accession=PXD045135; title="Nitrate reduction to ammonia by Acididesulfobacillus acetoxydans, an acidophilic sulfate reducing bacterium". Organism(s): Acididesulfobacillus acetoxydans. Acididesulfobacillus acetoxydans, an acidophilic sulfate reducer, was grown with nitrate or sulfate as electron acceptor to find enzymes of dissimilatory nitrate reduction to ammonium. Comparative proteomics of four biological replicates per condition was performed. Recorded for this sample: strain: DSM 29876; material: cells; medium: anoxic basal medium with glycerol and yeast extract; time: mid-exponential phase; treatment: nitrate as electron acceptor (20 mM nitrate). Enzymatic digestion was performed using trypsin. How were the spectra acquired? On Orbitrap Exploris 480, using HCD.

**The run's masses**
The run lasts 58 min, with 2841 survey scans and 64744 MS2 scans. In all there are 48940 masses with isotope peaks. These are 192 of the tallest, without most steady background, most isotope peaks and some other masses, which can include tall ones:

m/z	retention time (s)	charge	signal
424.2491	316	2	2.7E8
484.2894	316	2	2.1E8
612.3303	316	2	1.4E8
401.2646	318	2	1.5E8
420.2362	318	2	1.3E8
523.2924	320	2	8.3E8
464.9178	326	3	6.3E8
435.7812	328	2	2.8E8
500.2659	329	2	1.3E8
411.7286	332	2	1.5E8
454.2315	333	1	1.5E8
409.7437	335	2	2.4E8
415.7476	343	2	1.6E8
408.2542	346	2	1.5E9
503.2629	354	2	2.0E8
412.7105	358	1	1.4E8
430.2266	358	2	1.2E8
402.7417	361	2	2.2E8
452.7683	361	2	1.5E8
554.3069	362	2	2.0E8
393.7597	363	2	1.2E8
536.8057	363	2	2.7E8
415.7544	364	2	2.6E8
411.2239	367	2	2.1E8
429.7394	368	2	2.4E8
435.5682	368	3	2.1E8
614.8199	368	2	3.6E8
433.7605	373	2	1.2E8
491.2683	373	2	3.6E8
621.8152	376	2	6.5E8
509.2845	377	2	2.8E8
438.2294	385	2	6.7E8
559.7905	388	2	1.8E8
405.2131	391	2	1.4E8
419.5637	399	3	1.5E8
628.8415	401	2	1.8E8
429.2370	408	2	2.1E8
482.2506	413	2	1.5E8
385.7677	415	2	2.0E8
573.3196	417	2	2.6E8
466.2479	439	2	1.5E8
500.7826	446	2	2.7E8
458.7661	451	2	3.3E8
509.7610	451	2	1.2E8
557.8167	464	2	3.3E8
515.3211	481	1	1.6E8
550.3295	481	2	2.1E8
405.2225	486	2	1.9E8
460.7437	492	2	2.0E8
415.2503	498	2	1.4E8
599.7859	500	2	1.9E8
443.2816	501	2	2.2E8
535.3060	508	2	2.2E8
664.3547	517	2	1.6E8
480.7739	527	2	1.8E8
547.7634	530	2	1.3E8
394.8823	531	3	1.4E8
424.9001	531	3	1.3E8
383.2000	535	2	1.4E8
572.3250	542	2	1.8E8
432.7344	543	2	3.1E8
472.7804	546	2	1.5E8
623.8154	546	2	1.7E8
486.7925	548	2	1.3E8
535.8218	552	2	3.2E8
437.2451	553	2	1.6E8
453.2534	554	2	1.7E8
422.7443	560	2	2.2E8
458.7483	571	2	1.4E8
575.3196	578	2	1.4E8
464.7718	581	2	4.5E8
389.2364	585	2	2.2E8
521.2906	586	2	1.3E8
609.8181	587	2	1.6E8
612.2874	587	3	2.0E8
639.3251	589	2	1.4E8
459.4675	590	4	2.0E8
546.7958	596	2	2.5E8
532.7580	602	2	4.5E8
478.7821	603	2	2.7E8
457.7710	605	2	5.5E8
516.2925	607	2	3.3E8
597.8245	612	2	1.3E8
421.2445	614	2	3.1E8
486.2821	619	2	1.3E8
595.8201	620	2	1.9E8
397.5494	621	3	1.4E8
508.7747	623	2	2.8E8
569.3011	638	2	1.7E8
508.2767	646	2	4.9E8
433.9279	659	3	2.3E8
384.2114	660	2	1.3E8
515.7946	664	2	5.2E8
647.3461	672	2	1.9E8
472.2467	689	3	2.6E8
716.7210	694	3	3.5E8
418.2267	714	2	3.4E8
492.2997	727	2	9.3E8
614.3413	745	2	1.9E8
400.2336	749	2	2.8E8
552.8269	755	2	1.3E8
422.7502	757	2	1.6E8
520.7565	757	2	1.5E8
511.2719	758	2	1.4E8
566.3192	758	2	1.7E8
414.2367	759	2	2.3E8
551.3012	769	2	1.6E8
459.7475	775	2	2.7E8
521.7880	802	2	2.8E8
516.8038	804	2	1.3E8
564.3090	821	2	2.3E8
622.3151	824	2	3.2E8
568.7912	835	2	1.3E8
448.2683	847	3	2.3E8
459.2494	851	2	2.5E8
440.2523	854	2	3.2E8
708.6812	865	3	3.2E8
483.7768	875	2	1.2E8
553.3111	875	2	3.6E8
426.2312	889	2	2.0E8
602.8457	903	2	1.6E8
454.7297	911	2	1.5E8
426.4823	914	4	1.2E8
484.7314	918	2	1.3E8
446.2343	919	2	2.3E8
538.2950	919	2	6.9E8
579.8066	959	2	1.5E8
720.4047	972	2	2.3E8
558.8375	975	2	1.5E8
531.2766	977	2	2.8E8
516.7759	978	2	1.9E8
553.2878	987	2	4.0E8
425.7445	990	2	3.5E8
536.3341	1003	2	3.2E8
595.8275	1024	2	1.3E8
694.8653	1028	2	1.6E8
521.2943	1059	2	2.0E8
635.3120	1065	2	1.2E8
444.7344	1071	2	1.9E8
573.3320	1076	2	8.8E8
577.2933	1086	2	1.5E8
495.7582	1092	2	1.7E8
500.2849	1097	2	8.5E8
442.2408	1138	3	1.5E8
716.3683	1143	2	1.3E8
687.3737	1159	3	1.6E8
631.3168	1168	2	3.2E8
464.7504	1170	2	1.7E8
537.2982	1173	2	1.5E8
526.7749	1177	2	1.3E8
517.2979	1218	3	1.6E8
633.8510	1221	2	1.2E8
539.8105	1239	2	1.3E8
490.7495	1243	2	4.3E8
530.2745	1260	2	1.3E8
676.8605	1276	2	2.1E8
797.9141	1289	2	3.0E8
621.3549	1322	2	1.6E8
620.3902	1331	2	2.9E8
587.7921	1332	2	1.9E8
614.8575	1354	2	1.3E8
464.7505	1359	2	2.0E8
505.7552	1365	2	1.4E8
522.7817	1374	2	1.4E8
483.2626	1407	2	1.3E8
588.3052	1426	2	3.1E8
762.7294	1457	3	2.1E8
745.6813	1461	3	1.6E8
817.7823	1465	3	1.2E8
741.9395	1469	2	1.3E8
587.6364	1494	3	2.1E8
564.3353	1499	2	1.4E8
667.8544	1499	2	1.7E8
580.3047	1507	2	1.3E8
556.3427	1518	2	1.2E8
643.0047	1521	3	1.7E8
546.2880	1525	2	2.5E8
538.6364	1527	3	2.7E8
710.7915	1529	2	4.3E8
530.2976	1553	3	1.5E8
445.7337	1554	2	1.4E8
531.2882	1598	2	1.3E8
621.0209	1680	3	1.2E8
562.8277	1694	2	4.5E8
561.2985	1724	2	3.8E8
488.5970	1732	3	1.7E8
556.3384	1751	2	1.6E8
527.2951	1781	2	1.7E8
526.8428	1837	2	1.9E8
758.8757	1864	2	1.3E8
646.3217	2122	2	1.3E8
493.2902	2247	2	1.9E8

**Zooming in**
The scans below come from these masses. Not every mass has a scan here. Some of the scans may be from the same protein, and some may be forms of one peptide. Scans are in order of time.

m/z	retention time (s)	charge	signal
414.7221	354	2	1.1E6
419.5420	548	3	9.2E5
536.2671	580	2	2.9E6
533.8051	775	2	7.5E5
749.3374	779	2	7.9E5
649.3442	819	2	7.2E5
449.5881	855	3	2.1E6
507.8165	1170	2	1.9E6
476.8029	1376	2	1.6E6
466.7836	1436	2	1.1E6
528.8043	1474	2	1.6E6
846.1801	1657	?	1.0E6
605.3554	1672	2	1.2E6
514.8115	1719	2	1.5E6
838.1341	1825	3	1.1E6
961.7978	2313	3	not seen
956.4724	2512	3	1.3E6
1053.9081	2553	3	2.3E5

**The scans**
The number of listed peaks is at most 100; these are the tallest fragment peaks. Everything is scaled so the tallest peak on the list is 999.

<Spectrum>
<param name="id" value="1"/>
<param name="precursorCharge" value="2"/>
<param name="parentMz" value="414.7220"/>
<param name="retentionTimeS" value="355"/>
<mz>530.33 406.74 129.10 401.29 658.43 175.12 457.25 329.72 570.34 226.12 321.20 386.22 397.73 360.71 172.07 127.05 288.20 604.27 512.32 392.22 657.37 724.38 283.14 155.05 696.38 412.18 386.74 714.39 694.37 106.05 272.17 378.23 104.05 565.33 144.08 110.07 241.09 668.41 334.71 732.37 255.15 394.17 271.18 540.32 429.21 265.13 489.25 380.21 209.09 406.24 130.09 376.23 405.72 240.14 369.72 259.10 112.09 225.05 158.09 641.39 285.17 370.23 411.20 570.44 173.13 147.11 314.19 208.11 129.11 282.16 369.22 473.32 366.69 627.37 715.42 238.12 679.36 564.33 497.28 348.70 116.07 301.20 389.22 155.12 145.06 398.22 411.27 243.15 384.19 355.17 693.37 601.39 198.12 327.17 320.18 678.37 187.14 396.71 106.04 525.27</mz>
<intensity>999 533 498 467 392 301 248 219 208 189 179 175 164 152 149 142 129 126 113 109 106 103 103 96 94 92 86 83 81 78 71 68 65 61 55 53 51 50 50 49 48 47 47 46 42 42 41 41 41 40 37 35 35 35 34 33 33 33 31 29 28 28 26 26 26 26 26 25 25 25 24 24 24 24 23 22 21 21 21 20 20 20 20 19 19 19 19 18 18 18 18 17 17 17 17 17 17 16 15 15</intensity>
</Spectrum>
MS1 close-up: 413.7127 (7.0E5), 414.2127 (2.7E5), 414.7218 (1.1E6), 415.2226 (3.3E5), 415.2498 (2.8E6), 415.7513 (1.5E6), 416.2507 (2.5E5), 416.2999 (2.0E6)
Peptide: NGSLANPR (prob. 0.99)
From: Glycosyltransferase family 36 (DEACI_2088, A0A8S0WYD3)
Fragment annotation: 112.09 = Imm-R-NH3, 129.11 = Imm-R, 144.08 = a2, 155.05 = b2-NH3, 158.09 = y1-NH3, 172.07 = b2, 175.12 = y1, 241.09 = b3-H2O, 255.15 = y2-NH3, 259.10 = b3, 272.17 = y2, 283.14 = internal ANP, 320.18 = y6-H2O²⁺, 348.70 = y7-H2O²⁺, 355.17 = b4-NH3, 386.22 = y3, 405.72 = prec-H2O²⁺, 457.25 = y4, 570.34 = y5, 657.37 = y6, 696.38 = y7-H2O, 714.39 = y7
Likely co-fragmented peptide: GNKEILR, 2+, precursor 415.25. Ions: 288.20 = y2, 401.29 = y3, 429.21 = b4, 530.33 = y4, 658.43 = y5

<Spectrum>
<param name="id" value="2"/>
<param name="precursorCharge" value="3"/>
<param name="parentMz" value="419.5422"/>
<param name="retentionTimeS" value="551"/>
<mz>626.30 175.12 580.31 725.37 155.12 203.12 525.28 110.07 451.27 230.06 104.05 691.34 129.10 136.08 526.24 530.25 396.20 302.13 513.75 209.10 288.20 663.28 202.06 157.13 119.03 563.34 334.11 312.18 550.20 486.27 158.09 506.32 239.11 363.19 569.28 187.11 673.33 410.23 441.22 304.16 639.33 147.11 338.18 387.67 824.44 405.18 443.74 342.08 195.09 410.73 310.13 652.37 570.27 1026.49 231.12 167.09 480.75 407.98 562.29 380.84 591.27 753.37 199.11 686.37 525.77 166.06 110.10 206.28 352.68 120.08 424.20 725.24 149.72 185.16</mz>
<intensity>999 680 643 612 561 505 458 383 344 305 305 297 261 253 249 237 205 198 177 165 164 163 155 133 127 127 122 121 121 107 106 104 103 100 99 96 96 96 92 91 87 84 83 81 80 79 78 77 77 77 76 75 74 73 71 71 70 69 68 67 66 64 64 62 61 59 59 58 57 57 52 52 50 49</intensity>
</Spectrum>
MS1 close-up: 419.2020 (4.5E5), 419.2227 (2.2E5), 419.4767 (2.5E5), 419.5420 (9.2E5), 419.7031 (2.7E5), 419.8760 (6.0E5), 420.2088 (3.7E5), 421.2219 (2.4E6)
Peptide: VMSDVVGQEHR (prob. 0.99)
From: Flagellum-specific ATP synthase (DEACI_0267, A0A8S0Y4I3)
Fragment annotation: 104.05 = Imm-M, 110.07 = Imm-H, 158.09 = y1-NH3, 175.12 = y1, 203.12 = a2, 231.12 = b2, 302.13 = internal SDV, 312.18 = y2, 334.11 = internal MSD, 363.19 = y6²⁺, 424.20 = y3-NH3, 441.22 = y3, 513.75 = y9²⁺, 569.28 = y4, 570.27 = y10-H2O²⁺, 626.30 = y5, 725.37 = y6, 824.44 = y7, 1026.49 = y9

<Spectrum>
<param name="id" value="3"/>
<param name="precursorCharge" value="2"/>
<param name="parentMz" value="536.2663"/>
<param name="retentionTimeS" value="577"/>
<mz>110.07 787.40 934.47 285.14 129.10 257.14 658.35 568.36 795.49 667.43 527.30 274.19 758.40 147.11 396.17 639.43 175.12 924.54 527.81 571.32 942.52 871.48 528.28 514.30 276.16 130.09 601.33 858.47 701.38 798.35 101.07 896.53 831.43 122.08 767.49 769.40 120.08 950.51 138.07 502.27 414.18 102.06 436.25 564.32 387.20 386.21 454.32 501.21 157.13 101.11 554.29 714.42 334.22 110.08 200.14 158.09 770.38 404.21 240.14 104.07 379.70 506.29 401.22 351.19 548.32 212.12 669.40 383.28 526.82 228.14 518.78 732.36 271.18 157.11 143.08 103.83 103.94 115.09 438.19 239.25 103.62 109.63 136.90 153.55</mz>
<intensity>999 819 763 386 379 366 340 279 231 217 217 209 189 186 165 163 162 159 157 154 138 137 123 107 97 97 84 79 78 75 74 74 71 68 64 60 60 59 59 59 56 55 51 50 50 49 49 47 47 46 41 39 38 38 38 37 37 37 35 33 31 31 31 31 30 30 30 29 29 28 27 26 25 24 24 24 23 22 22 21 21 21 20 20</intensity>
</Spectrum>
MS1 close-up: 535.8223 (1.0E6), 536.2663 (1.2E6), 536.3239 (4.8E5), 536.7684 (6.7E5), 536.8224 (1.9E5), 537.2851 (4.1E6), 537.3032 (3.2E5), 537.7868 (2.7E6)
Peptide: HFESPAEVR (prob. 0.99)
From: Nucleoside phosphorylase domain protein (DEACI_1968, A0A8S0X675)
Fragment annotation: 102.06 = Imm-E, 110.07 = Imm-H, 120.08 = Imm-F, 158.09 = y1-NH3, 175.12 = y1, 257.14 = a2, 274.19 = y2, 285.14 = b2, 386.21 = y3-NH3, 396.17 = b3-H2O, 414.18 = b3, 501.21 = b4, 554.29 = y5-NH3, 571.32 = y5, 658.35 = y6, 787.40 = y7, 798.35 = b7, 934.47 = y8
Likely co-fragmented peptide: RLLANVQEK, 2+, precursor 535.82. Ions: 147.11 = y1, 276.16 = y2, 383.28 = b3, 454.32 = b4, 568.36 = b5, 667.43 = b6, 795.49 = b7, 924.54 = b8

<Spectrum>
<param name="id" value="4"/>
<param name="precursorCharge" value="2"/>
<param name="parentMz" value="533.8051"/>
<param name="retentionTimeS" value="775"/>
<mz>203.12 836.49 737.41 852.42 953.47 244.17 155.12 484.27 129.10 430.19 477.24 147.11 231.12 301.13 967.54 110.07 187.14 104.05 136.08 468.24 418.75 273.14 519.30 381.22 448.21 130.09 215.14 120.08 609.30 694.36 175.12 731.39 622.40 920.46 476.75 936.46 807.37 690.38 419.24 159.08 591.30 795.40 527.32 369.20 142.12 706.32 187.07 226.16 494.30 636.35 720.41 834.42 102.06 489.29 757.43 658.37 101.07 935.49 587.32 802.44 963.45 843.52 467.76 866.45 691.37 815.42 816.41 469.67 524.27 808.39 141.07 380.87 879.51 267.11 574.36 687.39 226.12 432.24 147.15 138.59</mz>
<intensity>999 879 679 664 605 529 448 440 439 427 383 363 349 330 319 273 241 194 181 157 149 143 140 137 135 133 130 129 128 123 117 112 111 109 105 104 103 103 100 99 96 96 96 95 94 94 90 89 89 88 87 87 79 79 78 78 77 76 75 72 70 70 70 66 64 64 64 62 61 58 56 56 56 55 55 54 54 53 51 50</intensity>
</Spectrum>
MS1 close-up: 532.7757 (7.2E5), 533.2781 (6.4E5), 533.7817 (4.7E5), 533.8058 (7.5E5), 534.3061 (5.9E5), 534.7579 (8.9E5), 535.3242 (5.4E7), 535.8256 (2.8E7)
Peptide: VMVDKIAYK (prob. 0.99)
From: Signal peptidase I (DEACI_2860, A0A8S0X055)
Fragment annotation: 104.05 = Imm-M, 129.10 = y1-H2O, 130.09 = y1-NH3, 136.08 = Imm-Y, 147.11 = y1, 203.12 = a2, 231.12 = b2, 381.22 = y3, 418.75 = y7²⁺, 484.27 = y8²⁺, 494.30 = y4, 622.40 = y5, 737.41 = y6, 757.43 = b7, 836.49 = y7, 967.54 = y8

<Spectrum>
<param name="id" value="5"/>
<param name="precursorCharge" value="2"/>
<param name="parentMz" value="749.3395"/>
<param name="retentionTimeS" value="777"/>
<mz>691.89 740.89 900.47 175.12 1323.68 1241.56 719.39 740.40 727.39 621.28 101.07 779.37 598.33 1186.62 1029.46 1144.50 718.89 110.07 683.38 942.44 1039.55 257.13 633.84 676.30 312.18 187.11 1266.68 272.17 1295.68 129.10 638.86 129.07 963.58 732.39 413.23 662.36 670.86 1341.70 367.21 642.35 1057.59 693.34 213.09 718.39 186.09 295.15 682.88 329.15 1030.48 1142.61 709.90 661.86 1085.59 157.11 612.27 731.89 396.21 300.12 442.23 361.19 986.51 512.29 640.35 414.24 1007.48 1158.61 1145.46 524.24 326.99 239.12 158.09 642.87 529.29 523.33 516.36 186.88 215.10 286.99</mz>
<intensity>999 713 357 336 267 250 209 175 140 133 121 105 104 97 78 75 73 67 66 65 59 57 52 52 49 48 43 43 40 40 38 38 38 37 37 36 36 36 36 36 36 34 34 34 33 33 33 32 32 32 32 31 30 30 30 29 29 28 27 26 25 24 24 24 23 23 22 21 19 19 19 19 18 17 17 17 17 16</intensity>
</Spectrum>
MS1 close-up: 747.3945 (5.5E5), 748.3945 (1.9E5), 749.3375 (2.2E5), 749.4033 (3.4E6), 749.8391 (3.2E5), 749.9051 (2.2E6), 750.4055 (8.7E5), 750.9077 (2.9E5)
Peptide: AGQPDSYSPAYGER (prob. 0.99)
From: Glycosyltransferase family 36 (DEACI_2088, A0A8S0WYD3)
Fragment annotation: 101.07 = a2, 129.07 = b2, 157.11 = y1-H2O, 158.09 = y1-NH3, 175.12 = y1, 239.12 = b3-H2O, 257.13 = b3, 300.12 = internal PDS, 361.19 = y3, 524.24 = y4, 612.27 = y11-H2O²⁺, 621.28 = y11²⁺, 676.30 = y12-H2O²⁺, 779.37 = y7, 942.44 = y8, 1029.46 = y9, 1144.50 = y10, 1241.56 = y11
Likely co-fragmented peptide: DVGGLRPYQVTHR, 2+, precursor 749.40. Ions: 215.10 = b2, 312.18 = y2, 329.15 = b4, 413.23 = y3, 442.23 = b5, 598.33 = b6, 640.35 = y5, 900.47 = y7, 986.51 = b9, 1323.68 = b12

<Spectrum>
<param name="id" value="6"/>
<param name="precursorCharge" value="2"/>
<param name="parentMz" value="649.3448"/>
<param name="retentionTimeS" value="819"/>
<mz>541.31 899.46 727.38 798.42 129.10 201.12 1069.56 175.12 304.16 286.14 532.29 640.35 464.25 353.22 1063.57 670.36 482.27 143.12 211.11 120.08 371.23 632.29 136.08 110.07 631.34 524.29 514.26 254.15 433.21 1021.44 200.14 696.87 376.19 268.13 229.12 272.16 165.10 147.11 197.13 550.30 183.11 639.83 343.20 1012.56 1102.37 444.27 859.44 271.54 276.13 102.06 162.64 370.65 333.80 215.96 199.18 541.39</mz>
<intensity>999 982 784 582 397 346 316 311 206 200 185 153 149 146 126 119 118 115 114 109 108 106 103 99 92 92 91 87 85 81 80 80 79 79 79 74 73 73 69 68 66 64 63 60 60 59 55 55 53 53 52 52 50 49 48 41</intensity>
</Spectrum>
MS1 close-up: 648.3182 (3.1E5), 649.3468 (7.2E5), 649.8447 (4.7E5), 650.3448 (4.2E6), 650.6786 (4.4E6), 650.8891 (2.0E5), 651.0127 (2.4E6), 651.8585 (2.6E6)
Peptide: EVGLTAGEPPATR (prob. 0.99)
From: Flagellum-specific ATP synthase (DEACI_0267, A0A8S0Y4I3)
Fragment annotation: 102.06 = a1, 175.12 = y1, 201.12 = a2, 211.11 = b2-H2O, 229.12 = b2, 254.15 = internal GLT-H2O, 268.13 = b3-H2O, 272.16 = internal GLT, 286.14 = b3, 343.20 = internal GLTA, 371.23 = internal VGLT, 444.27 = y4, 482.27 = b5-H2O, 524.29 = y5-NH3, 541.31 = y5, 640.35 = prec-H2O²⁺, 670.36 = y6, 727.38 = y7, 798.42 = y8, 899.46 = y9, 1012.56 = y10, 1069.56 = y11

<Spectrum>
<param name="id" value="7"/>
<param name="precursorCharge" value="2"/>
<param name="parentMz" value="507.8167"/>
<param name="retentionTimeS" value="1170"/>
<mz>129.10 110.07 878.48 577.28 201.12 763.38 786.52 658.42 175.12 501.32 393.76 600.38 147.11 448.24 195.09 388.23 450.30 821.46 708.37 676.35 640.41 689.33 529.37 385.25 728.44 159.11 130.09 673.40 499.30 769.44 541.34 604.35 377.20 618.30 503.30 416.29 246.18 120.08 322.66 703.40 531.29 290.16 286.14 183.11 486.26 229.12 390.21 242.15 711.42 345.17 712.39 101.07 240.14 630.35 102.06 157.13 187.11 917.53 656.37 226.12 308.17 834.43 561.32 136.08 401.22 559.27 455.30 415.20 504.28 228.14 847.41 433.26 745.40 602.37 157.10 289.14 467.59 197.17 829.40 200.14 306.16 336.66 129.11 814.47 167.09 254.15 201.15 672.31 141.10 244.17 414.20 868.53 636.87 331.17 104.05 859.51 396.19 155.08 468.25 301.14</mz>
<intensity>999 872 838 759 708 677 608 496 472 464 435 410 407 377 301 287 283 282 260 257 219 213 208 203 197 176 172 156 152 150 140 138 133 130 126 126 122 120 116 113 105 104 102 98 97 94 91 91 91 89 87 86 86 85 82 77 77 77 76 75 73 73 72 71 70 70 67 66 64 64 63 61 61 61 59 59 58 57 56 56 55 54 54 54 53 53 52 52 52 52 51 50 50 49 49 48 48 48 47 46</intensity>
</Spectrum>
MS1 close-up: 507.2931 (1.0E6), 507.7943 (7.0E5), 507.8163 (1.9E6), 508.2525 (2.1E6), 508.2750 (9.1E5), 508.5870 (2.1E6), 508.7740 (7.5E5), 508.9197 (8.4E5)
Peptide: DIKELGLVK (prob. 0.99)
From: Arginine repressor (argR, A0A8S0W3Y6)
Fragment annotation: 102.06 = Imm-E, 129.10 = y1-H2O, 130.09 = y1-NH3, 147.11 = y1, 201.12 = a2, 229.12 = b2, 246.18 = y2, 385.25 = y7-NH3²⁺, 393.76 = y7²⁺, 416.29 = y4, 450.30 = y8²⁺, 468.25 = b4-H2O, 486.26 = b4, 499.30 = prec-NH3²⁺, 529.37 = y5, 640.41 = y6-H2O, 656.37 = b6, 658.42 = y6, 769.44 = b7, 786.52 = y7
Likely co-fragmented peptide: M[Oxidation]KDLNAASVEAAMR, 3+, precursor 508.25. Ions: 175.12 = y1, 306.16 = y2, 377.20 = y3, 448.24 = y4, 577.28 = y5, 618.30 = b5, 676.35 = y6, 763.38 = y7, 847.41 = b8

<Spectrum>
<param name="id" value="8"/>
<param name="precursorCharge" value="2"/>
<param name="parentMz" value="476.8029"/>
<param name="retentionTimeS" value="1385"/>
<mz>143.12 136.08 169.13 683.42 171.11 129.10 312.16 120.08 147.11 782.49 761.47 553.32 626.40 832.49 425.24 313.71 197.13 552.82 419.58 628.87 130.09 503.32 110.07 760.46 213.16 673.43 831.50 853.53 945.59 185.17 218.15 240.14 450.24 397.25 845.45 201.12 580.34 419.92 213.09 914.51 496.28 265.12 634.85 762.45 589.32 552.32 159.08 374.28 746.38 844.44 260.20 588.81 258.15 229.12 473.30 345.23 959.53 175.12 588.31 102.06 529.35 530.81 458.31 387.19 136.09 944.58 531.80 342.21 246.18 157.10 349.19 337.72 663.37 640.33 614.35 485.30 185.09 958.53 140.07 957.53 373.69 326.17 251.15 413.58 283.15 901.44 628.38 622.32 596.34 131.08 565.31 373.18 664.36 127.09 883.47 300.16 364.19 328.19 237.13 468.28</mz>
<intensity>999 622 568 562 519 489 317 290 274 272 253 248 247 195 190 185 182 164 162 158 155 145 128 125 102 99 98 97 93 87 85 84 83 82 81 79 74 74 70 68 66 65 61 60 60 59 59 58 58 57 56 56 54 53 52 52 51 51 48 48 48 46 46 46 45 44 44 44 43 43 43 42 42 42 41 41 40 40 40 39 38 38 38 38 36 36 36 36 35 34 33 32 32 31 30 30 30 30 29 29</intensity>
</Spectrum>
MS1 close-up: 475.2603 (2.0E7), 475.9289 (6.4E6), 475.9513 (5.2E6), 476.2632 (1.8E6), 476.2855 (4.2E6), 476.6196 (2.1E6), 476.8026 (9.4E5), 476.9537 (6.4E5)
Peptide: VAVGPALLGR (prob. 0.99)
From: Flagellum-specific ATP synthase (DEACI_0267, A0A8S0Y4I3)
Fragment annotation: 143.12 = a2, 171.11 = b2, 175.12 = y1, 313.71 = y6²⁺, 342.21 = y7²⁺, 345.23 = y3, 458.31 = y4, 529.35 = y5, 626.40 = y6, 683.42 = y7, 782.49 = y8, 853.53 = y9
Likely co-fragmented peptide: AVPVDLASGIEKVK, 3+, precursor 475.95. Ions: 147.11 = y1, 246.18 = y2, 374.28 = y3, 503.32 = y4, 673.43 = y6, 760.46 = y7, 831.50 = y8, 944.58 = y9

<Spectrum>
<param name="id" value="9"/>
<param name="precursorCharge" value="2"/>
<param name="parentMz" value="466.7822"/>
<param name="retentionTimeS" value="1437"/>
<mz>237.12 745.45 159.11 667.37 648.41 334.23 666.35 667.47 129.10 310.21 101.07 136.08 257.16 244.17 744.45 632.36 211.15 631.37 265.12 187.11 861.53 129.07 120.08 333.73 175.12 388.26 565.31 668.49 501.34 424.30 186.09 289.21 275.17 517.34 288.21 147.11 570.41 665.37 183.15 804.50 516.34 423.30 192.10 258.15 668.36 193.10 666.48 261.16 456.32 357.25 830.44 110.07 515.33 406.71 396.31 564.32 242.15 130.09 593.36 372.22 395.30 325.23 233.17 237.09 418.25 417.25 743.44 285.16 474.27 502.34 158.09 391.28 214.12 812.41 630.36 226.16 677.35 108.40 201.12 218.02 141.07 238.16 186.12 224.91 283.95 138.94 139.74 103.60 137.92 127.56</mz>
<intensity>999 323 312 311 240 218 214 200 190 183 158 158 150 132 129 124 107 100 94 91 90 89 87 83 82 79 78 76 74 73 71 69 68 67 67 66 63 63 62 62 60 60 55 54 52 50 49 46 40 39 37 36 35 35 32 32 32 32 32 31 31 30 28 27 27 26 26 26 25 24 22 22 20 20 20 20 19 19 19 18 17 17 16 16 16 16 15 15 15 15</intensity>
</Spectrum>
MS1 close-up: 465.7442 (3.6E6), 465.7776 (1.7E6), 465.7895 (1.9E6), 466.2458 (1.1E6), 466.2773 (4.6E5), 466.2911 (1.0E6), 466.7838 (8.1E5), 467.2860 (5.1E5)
Peptide: AGGVFLLQK (prob. 0.99)
From: Glycosyltransferase family 36 (DEACI_2088, A0A8S0WYD3)
Fragment annotation: 101.07 = a2, 120.08 = Imm-F, 129.07 = b2, 129.10 = y1-H2O, 130.09 = y1-NH3, 147.11 = y1, 158.09 = a3, 186.09 = b3, 257.16 = y2-H2O, 258.15 = y2-NH3, 275.17 = y2, 285.16 = b4, 388.26 = y3, 501.34 = y4, 648.41 = y5, 804.50 = y7, 861.53 = y8

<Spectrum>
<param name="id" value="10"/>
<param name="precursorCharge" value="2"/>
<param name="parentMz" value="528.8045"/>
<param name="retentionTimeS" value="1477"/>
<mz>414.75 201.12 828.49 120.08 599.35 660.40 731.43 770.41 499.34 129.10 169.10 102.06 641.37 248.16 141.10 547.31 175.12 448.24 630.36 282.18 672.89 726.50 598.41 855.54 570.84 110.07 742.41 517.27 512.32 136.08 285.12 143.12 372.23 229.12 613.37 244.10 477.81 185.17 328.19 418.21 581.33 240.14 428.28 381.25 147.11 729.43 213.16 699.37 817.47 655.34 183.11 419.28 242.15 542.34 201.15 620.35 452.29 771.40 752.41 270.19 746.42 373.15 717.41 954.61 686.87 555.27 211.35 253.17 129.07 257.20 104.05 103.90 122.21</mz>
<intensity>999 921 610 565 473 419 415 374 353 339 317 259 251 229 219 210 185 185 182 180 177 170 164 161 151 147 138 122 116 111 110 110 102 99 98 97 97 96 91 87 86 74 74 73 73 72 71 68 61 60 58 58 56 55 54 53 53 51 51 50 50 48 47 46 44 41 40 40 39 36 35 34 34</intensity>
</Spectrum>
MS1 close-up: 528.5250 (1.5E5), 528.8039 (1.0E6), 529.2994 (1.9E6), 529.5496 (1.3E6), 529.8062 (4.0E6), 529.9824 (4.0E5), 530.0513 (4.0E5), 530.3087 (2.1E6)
Peptide: DIPALVAETK (prob. 0.99)
From: Glycoside hydrolase 18 (DEACI_1337, A0A8S0X4R0)
Fragment annotation: 102.06 = Imm-E, 129.10 = y1-H2O, 147.11 = y1, 201.12 = a2, 229.12 = b2, 248.16 = y2, 282.18 = internal IPA, 381.25 = internal PALV, 414.75 = y8²⁺, 448.24 = y4, 452.29 = internal PALVA, 547.31 = y5, 660.40 = y6, 731.43 = y7, 828.49 = y8
Likely co-fragmented peptide: LRLEEEFGGEVEKVPVKR, 4+, precursor 529.30. Ions: 175.12 = y1, 270.19 = b2, 499.34 = y4, 512.32 = b4, 598.41 = y5, 641.37 = b5, 770.41 = b6, 855.54 = y7, 954.61 = y8

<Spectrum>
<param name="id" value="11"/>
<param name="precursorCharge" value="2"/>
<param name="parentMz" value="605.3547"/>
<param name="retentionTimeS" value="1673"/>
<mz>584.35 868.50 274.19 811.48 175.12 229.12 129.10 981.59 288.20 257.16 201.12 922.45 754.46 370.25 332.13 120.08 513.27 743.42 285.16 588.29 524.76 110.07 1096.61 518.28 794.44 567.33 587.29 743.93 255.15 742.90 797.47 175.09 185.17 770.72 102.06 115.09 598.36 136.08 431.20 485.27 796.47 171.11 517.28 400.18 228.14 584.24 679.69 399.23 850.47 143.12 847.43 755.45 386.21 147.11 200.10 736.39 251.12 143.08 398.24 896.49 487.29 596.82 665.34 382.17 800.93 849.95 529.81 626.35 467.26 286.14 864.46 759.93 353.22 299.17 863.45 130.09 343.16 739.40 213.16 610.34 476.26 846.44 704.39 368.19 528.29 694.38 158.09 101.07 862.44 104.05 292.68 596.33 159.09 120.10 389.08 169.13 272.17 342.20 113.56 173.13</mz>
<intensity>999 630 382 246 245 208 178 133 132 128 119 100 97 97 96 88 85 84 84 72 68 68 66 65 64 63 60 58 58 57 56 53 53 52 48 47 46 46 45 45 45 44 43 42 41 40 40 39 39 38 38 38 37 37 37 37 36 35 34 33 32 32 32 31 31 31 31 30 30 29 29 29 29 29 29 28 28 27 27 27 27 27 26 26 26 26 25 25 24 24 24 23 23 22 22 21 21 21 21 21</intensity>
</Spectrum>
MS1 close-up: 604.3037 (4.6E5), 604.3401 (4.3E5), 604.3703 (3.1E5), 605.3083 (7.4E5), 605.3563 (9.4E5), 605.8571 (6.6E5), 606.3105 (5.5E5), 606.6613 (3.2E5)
Peptide: LDLGGGIPAQLR (prob. 0.99)
From: Glycosyltransferase family 36 (DEACI_2088, A0A8S0WYD3)
Fragment annotation: 101.07 = Imm-Q, 143.12 = internal LG-CO, 158.09 = y1-NH3, 171.11 = internal LG, 175.12 = y1, 200.10 = internal AQ, 201.12 = a2, 228.14 = internal LGG, 229.12 = b2, 285.16 = internal LGGG, 286.14 = internal DLG, 288.20 = y2, 342.20 = b3, 343.16 = internal DLGG, 399.23 = b4, 485.27 = a6, 513.27 = b6, 567.33 = y5-NH3, 584.35 = y5, 598.36 = a7, 626.35 = b7, 754.46 = y7, 794.44 = b9, 811.48 = y8, 868.50 = y9, 981.59 = y10, 1096.61 = y11

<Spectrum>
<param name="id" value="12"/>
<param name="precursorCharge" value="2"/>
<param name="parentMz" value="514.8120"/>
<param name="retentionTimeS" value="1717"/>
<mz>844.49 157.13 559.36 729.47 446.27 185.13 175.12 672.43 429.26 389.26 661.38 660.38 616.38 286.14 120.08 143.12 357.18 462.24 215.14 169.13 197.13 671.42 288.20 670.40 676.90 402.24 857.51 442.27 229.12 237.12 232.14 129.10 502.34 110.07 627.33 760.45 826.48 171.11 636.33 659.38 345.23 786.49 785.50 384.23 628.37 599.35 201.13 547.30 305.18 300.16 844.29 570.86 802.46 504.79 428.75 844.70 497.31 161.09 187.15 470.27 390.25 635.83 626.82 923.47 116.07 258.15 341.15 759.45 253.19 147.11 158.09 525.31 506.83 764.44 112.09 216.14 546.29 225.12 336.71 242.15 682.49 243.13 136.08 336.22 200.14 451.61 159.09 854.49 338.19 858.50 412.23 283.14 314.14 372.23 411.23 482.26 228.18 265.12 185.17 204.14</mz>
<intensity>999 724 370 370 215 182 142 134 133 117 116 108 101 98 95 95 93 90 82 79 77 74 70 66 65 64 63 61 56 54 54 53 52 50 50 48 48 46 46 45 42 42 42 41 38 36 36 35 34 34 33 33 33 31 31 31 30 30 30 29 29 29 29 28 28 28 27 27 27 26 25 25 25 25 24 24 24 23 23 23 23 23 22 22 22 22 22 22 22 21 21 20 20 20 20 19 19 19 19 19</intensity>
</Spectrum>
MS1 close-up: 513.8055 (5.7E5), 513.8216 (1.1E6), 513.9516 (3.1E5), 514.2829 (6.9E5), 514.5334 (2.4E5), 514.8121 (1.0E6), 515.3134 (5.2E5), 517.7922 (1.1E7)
Peptide: AIDGLLTIGR (prob. 0.99)
From: Flagellum-specific ATP synthase (DEACI_0267, A0A8S0Y4I3)
Fragment annotation: 112.09 = Imm-R-NH3, 143.12 = internal GL-CO, 157.13 = a2, 158.09 = y1-NH3, 171.11 = internal GL, 175.12 = y1, 185.13 = b2, 187.15 = internal LT-CO, 197.13 = internal LT-H2O, 201.13 = internal ID-CO, 215.14 = internal LT, 229.12 = internal ID, 232.14 = y2, 286.14 = internal IDG, 300.16 = b3, 345.23 = y3, 357.18 = b4, 442.27 = a5, 446.27 = y4, 470.27 = b5, 559.36 = y5, 729.47 = y7, 826.48 = y8-H2O, 844.49 = y8

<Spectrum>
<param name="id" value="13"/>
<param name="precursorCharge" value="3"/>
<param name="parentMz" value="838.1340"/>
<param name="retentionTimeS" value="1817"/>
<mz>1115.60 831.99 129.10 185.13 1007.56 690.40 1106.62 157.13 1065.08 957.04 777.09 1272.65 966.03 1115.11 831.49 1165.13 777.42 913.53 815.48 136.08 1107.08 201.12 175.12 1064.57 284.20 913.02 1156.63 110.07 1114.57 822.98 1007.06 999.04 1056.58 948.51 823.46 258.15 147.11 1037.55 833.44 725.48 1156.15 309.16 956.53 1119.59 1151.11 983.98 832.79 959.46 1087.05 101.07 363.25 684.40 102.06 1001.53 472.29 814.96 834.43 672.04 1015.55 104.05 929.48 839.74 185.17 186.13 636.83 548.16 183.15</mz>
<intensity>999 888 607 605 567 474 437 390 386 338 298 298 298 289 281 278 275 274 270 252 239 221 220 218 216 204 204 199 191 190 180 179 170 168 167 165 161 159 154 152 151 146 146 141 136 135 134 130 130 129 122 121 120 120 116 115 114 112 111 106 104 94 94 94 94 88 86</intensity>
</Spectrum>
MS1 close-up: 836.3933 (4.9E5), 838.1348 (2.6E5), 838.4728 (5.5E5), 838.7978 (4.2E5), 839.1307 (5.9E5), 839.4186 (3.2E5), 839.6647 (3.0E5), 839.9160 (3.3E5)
Peptide: ALVTDTSYPLFNRPPDALLRPR (prob. 0.90)
From: Flagellum-specific ATP synthase (DEACI_0267, A0A8S0Y4I3)
Fragment annotation: 136.08 = Imm-Y, 157.13 = a2, 175.12 = y1, 185.13 = b2, 186.13 = b2 isotope, 284.20 = b3, 363.25 = y6²⁺, 725.48 = y6, 822.98 = y14-NH3²⁺, 831.49 = y14²⁺, 913.02 = y15²⁺, 913.53 = y15²⁺ isotope, 956.53 = y16²⁺, 1007.06 = y17²⁺, 1064.57 = y18²⁺, 1115.11 = y19²⁺

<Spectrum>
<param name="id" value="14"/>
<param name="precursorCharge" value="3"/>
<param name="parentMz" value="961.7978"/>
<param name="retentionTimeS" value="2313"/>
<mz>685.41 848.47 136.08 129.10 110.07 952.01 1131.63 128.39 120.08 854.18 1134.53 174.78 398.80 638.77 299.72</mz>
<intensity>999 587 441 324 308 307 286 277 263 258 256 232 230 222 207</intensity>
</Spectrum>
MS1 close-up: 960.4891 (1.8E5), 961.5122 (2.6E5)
Peptide: DANLM[Oxidation]NGDAFGGPTGGNFGLLYPAGTIAR (prob. 0.60)
From: Phosphatidylglycerol--prolipoprotein diacylglyceryl transferase (lgt, A0A8S0VWV1), if the peptide is right
Fragment annotation: 120.08 = Imm-F, 136.08 = Imm-Y, 685.41 = y7, 848.47 = y8

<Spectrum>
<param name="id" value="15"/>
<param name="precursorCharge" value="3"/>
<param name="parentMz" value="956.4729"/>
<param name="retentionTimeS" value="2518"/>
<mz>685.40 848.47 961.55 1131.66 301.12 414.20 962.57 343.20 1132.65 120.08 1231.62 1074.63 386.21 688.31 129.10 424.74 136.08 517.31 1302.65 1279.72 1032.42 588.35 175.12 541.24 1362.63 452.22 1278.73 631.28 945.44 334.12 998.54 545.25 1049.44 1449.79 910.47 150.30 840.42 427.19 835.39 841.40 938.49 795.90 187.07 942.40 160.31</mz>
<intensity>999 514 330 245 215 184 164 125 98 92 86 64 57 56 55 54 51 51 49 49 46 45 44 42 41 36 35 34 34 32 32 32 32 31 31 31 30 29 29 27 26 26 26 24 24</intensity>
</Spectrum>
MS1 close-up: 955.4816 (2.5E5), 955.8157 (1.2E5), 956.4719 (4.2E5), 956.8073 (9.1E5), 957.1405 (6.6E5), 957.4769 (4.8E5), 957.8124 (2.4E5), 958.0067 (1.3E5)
Peptide: DANLMNGDAFGGPTGGNFGLLYPAGTIAR (prob. 0.99)
From: Phosphatidylglycerol--prolipoprotein diacylglyceryl transferase (lgt, A0A8S0VWV1)
Fragment annotation: 120.08 = Imm-F, 136.08 = Imm-Y, 175.12 = y1, 187.07 = b2, 301.12 = b3, 343.20 = y7²⁺, 386.21 = a4, 414.20 = b4, 424.74 = y8²⁺, 427.19 = internal PTGGN, 517.31 = y5, 545.25 = b5, 588.35 = y6, 685.40 = y7, 848.47 = y8, 961.55 = y9, 1032.42 = b10-NH3, 1049.44 = b10, 1074.63 = y10, 1131.66 = y11, 1278.73 = y12, 1449.79 = y14

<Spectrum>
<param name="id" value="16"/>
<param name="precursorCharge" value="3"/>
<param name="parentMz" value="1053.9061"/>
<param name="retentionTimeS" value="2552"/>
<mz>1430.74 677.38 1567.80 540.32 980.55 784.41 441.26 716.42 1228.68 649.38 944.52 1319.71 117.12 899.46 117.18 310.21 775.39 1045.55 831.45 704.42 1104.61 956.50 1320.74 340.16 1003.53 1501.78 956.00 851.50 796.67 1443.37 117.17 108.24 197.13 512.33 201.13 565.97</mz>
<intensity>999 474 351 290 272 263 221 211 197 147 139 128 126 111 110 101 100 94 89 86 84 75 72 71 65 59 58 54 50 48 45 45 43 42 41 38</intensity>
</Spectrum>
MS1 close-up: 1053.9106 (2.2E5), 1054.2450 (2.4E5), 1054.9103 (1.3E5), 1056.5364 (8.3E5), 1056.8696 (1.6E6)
Peptide: TLARPQALEPNQPLSDTVGQVLDPIMSLR (prob. 0.90)
From: Glycosyltransferase family 36 (DEACI_2088, A0A8S0WYD3)
Fragment annotation: 197.13 = b2-H2O, 340.16 = internal PNQ, 649.38 = b6-H2O, 716.42 = y6, 831.45 = y7, 851.50 = b8, 944.52 = y8, 980.55 = b9, 1228.68 = y11, 1319.71 = b12

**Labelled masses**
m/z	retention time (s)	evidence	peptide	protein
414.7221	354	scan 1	NGSLANPR	Glycosyltransferase family 36 (A0A8S0WYD3)
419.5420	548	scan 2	VMSDVVGQEHR	Flagellum-specific ATP synthase (A0A8S0Y4I3)
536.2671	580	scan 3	HFESPAEVR	Nucleoside phosphorylase domain protein (A0A8S0X675)
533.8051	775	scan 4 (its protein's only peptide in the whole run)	VMVDKIAYK	Signal peptidase I (A0A8S0X055) (rests on one peptide)
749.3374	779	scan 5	AGQPDSYSPAYGER	Glycosyltransferase family 36 (A0A8S0WYD3)
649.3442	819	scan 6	EVGLTAGEPPATR	Flagellum-specific ATP synthase (A0A8S0Y4I3)
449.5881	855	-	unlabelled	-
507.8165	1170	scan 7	DIKELGLVK	argR
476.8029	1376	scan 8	VAVGPALLGR	Flagellum-specific ATP synthase (A0A8S0Y4I3)
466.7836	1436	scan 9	AGGVFLLQK	Glycosyltransferase family 36 (A0A8S0WYD3)
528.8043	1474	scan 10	DIPALVAETK	Glycoside hydrolase 18 (A0A8S0X4R0)
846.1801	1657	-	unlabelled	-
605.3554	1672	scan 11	LDLGGGIPAQLR	Glycosyltransferase family 36 (A0A8S0WYD3)
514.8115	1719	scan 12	AIDGLLTIGR	Flagellum-specific ATP synthase (A0A8S0Y4I3)
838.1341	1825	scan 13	ALVTDTSYPLFNRPPDALLRPR	Flagellum-specific ATP synthase (A0A8S0Y4I3)
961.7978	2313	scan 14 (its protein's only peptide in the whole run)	DANLM[Oxidation]NGDAFGGPTGGNFGLLYPAGTIAR (uncertain)	lgt, if the peptide is right (rests on one peptide)
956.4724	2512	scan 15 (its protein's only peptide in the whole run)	DANLMNGDAFGGPTGGNFGLLYPAGTIAR	lgt (rests on one peptide)
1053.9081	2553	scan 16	TLARPQALEPNQPLSDTVGQVLDPIMSLR	Glycosyltransferase family 36 (A0A8S0WYD3)

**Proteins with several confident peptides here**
- Scans 1, 5, 9, 11 and 16: 5 peptides of Glycosyltransferase family 36 (DEACI_2088, A0A8S0WYD3). These scans cover residues 224-237, 476-487, 1868-1896, 2072-2080 and 2482-2489 of its 3060 residues.
- Scans 2, 6, 8, 12 and 13: 5 peptides of Flagellum-specific ATP synthase (DEACI_0267, A0A8S0Y4I3). These scans cover residues 80-89, 102-123, 134-143, 252-264 and 342-352 of its 425 residues.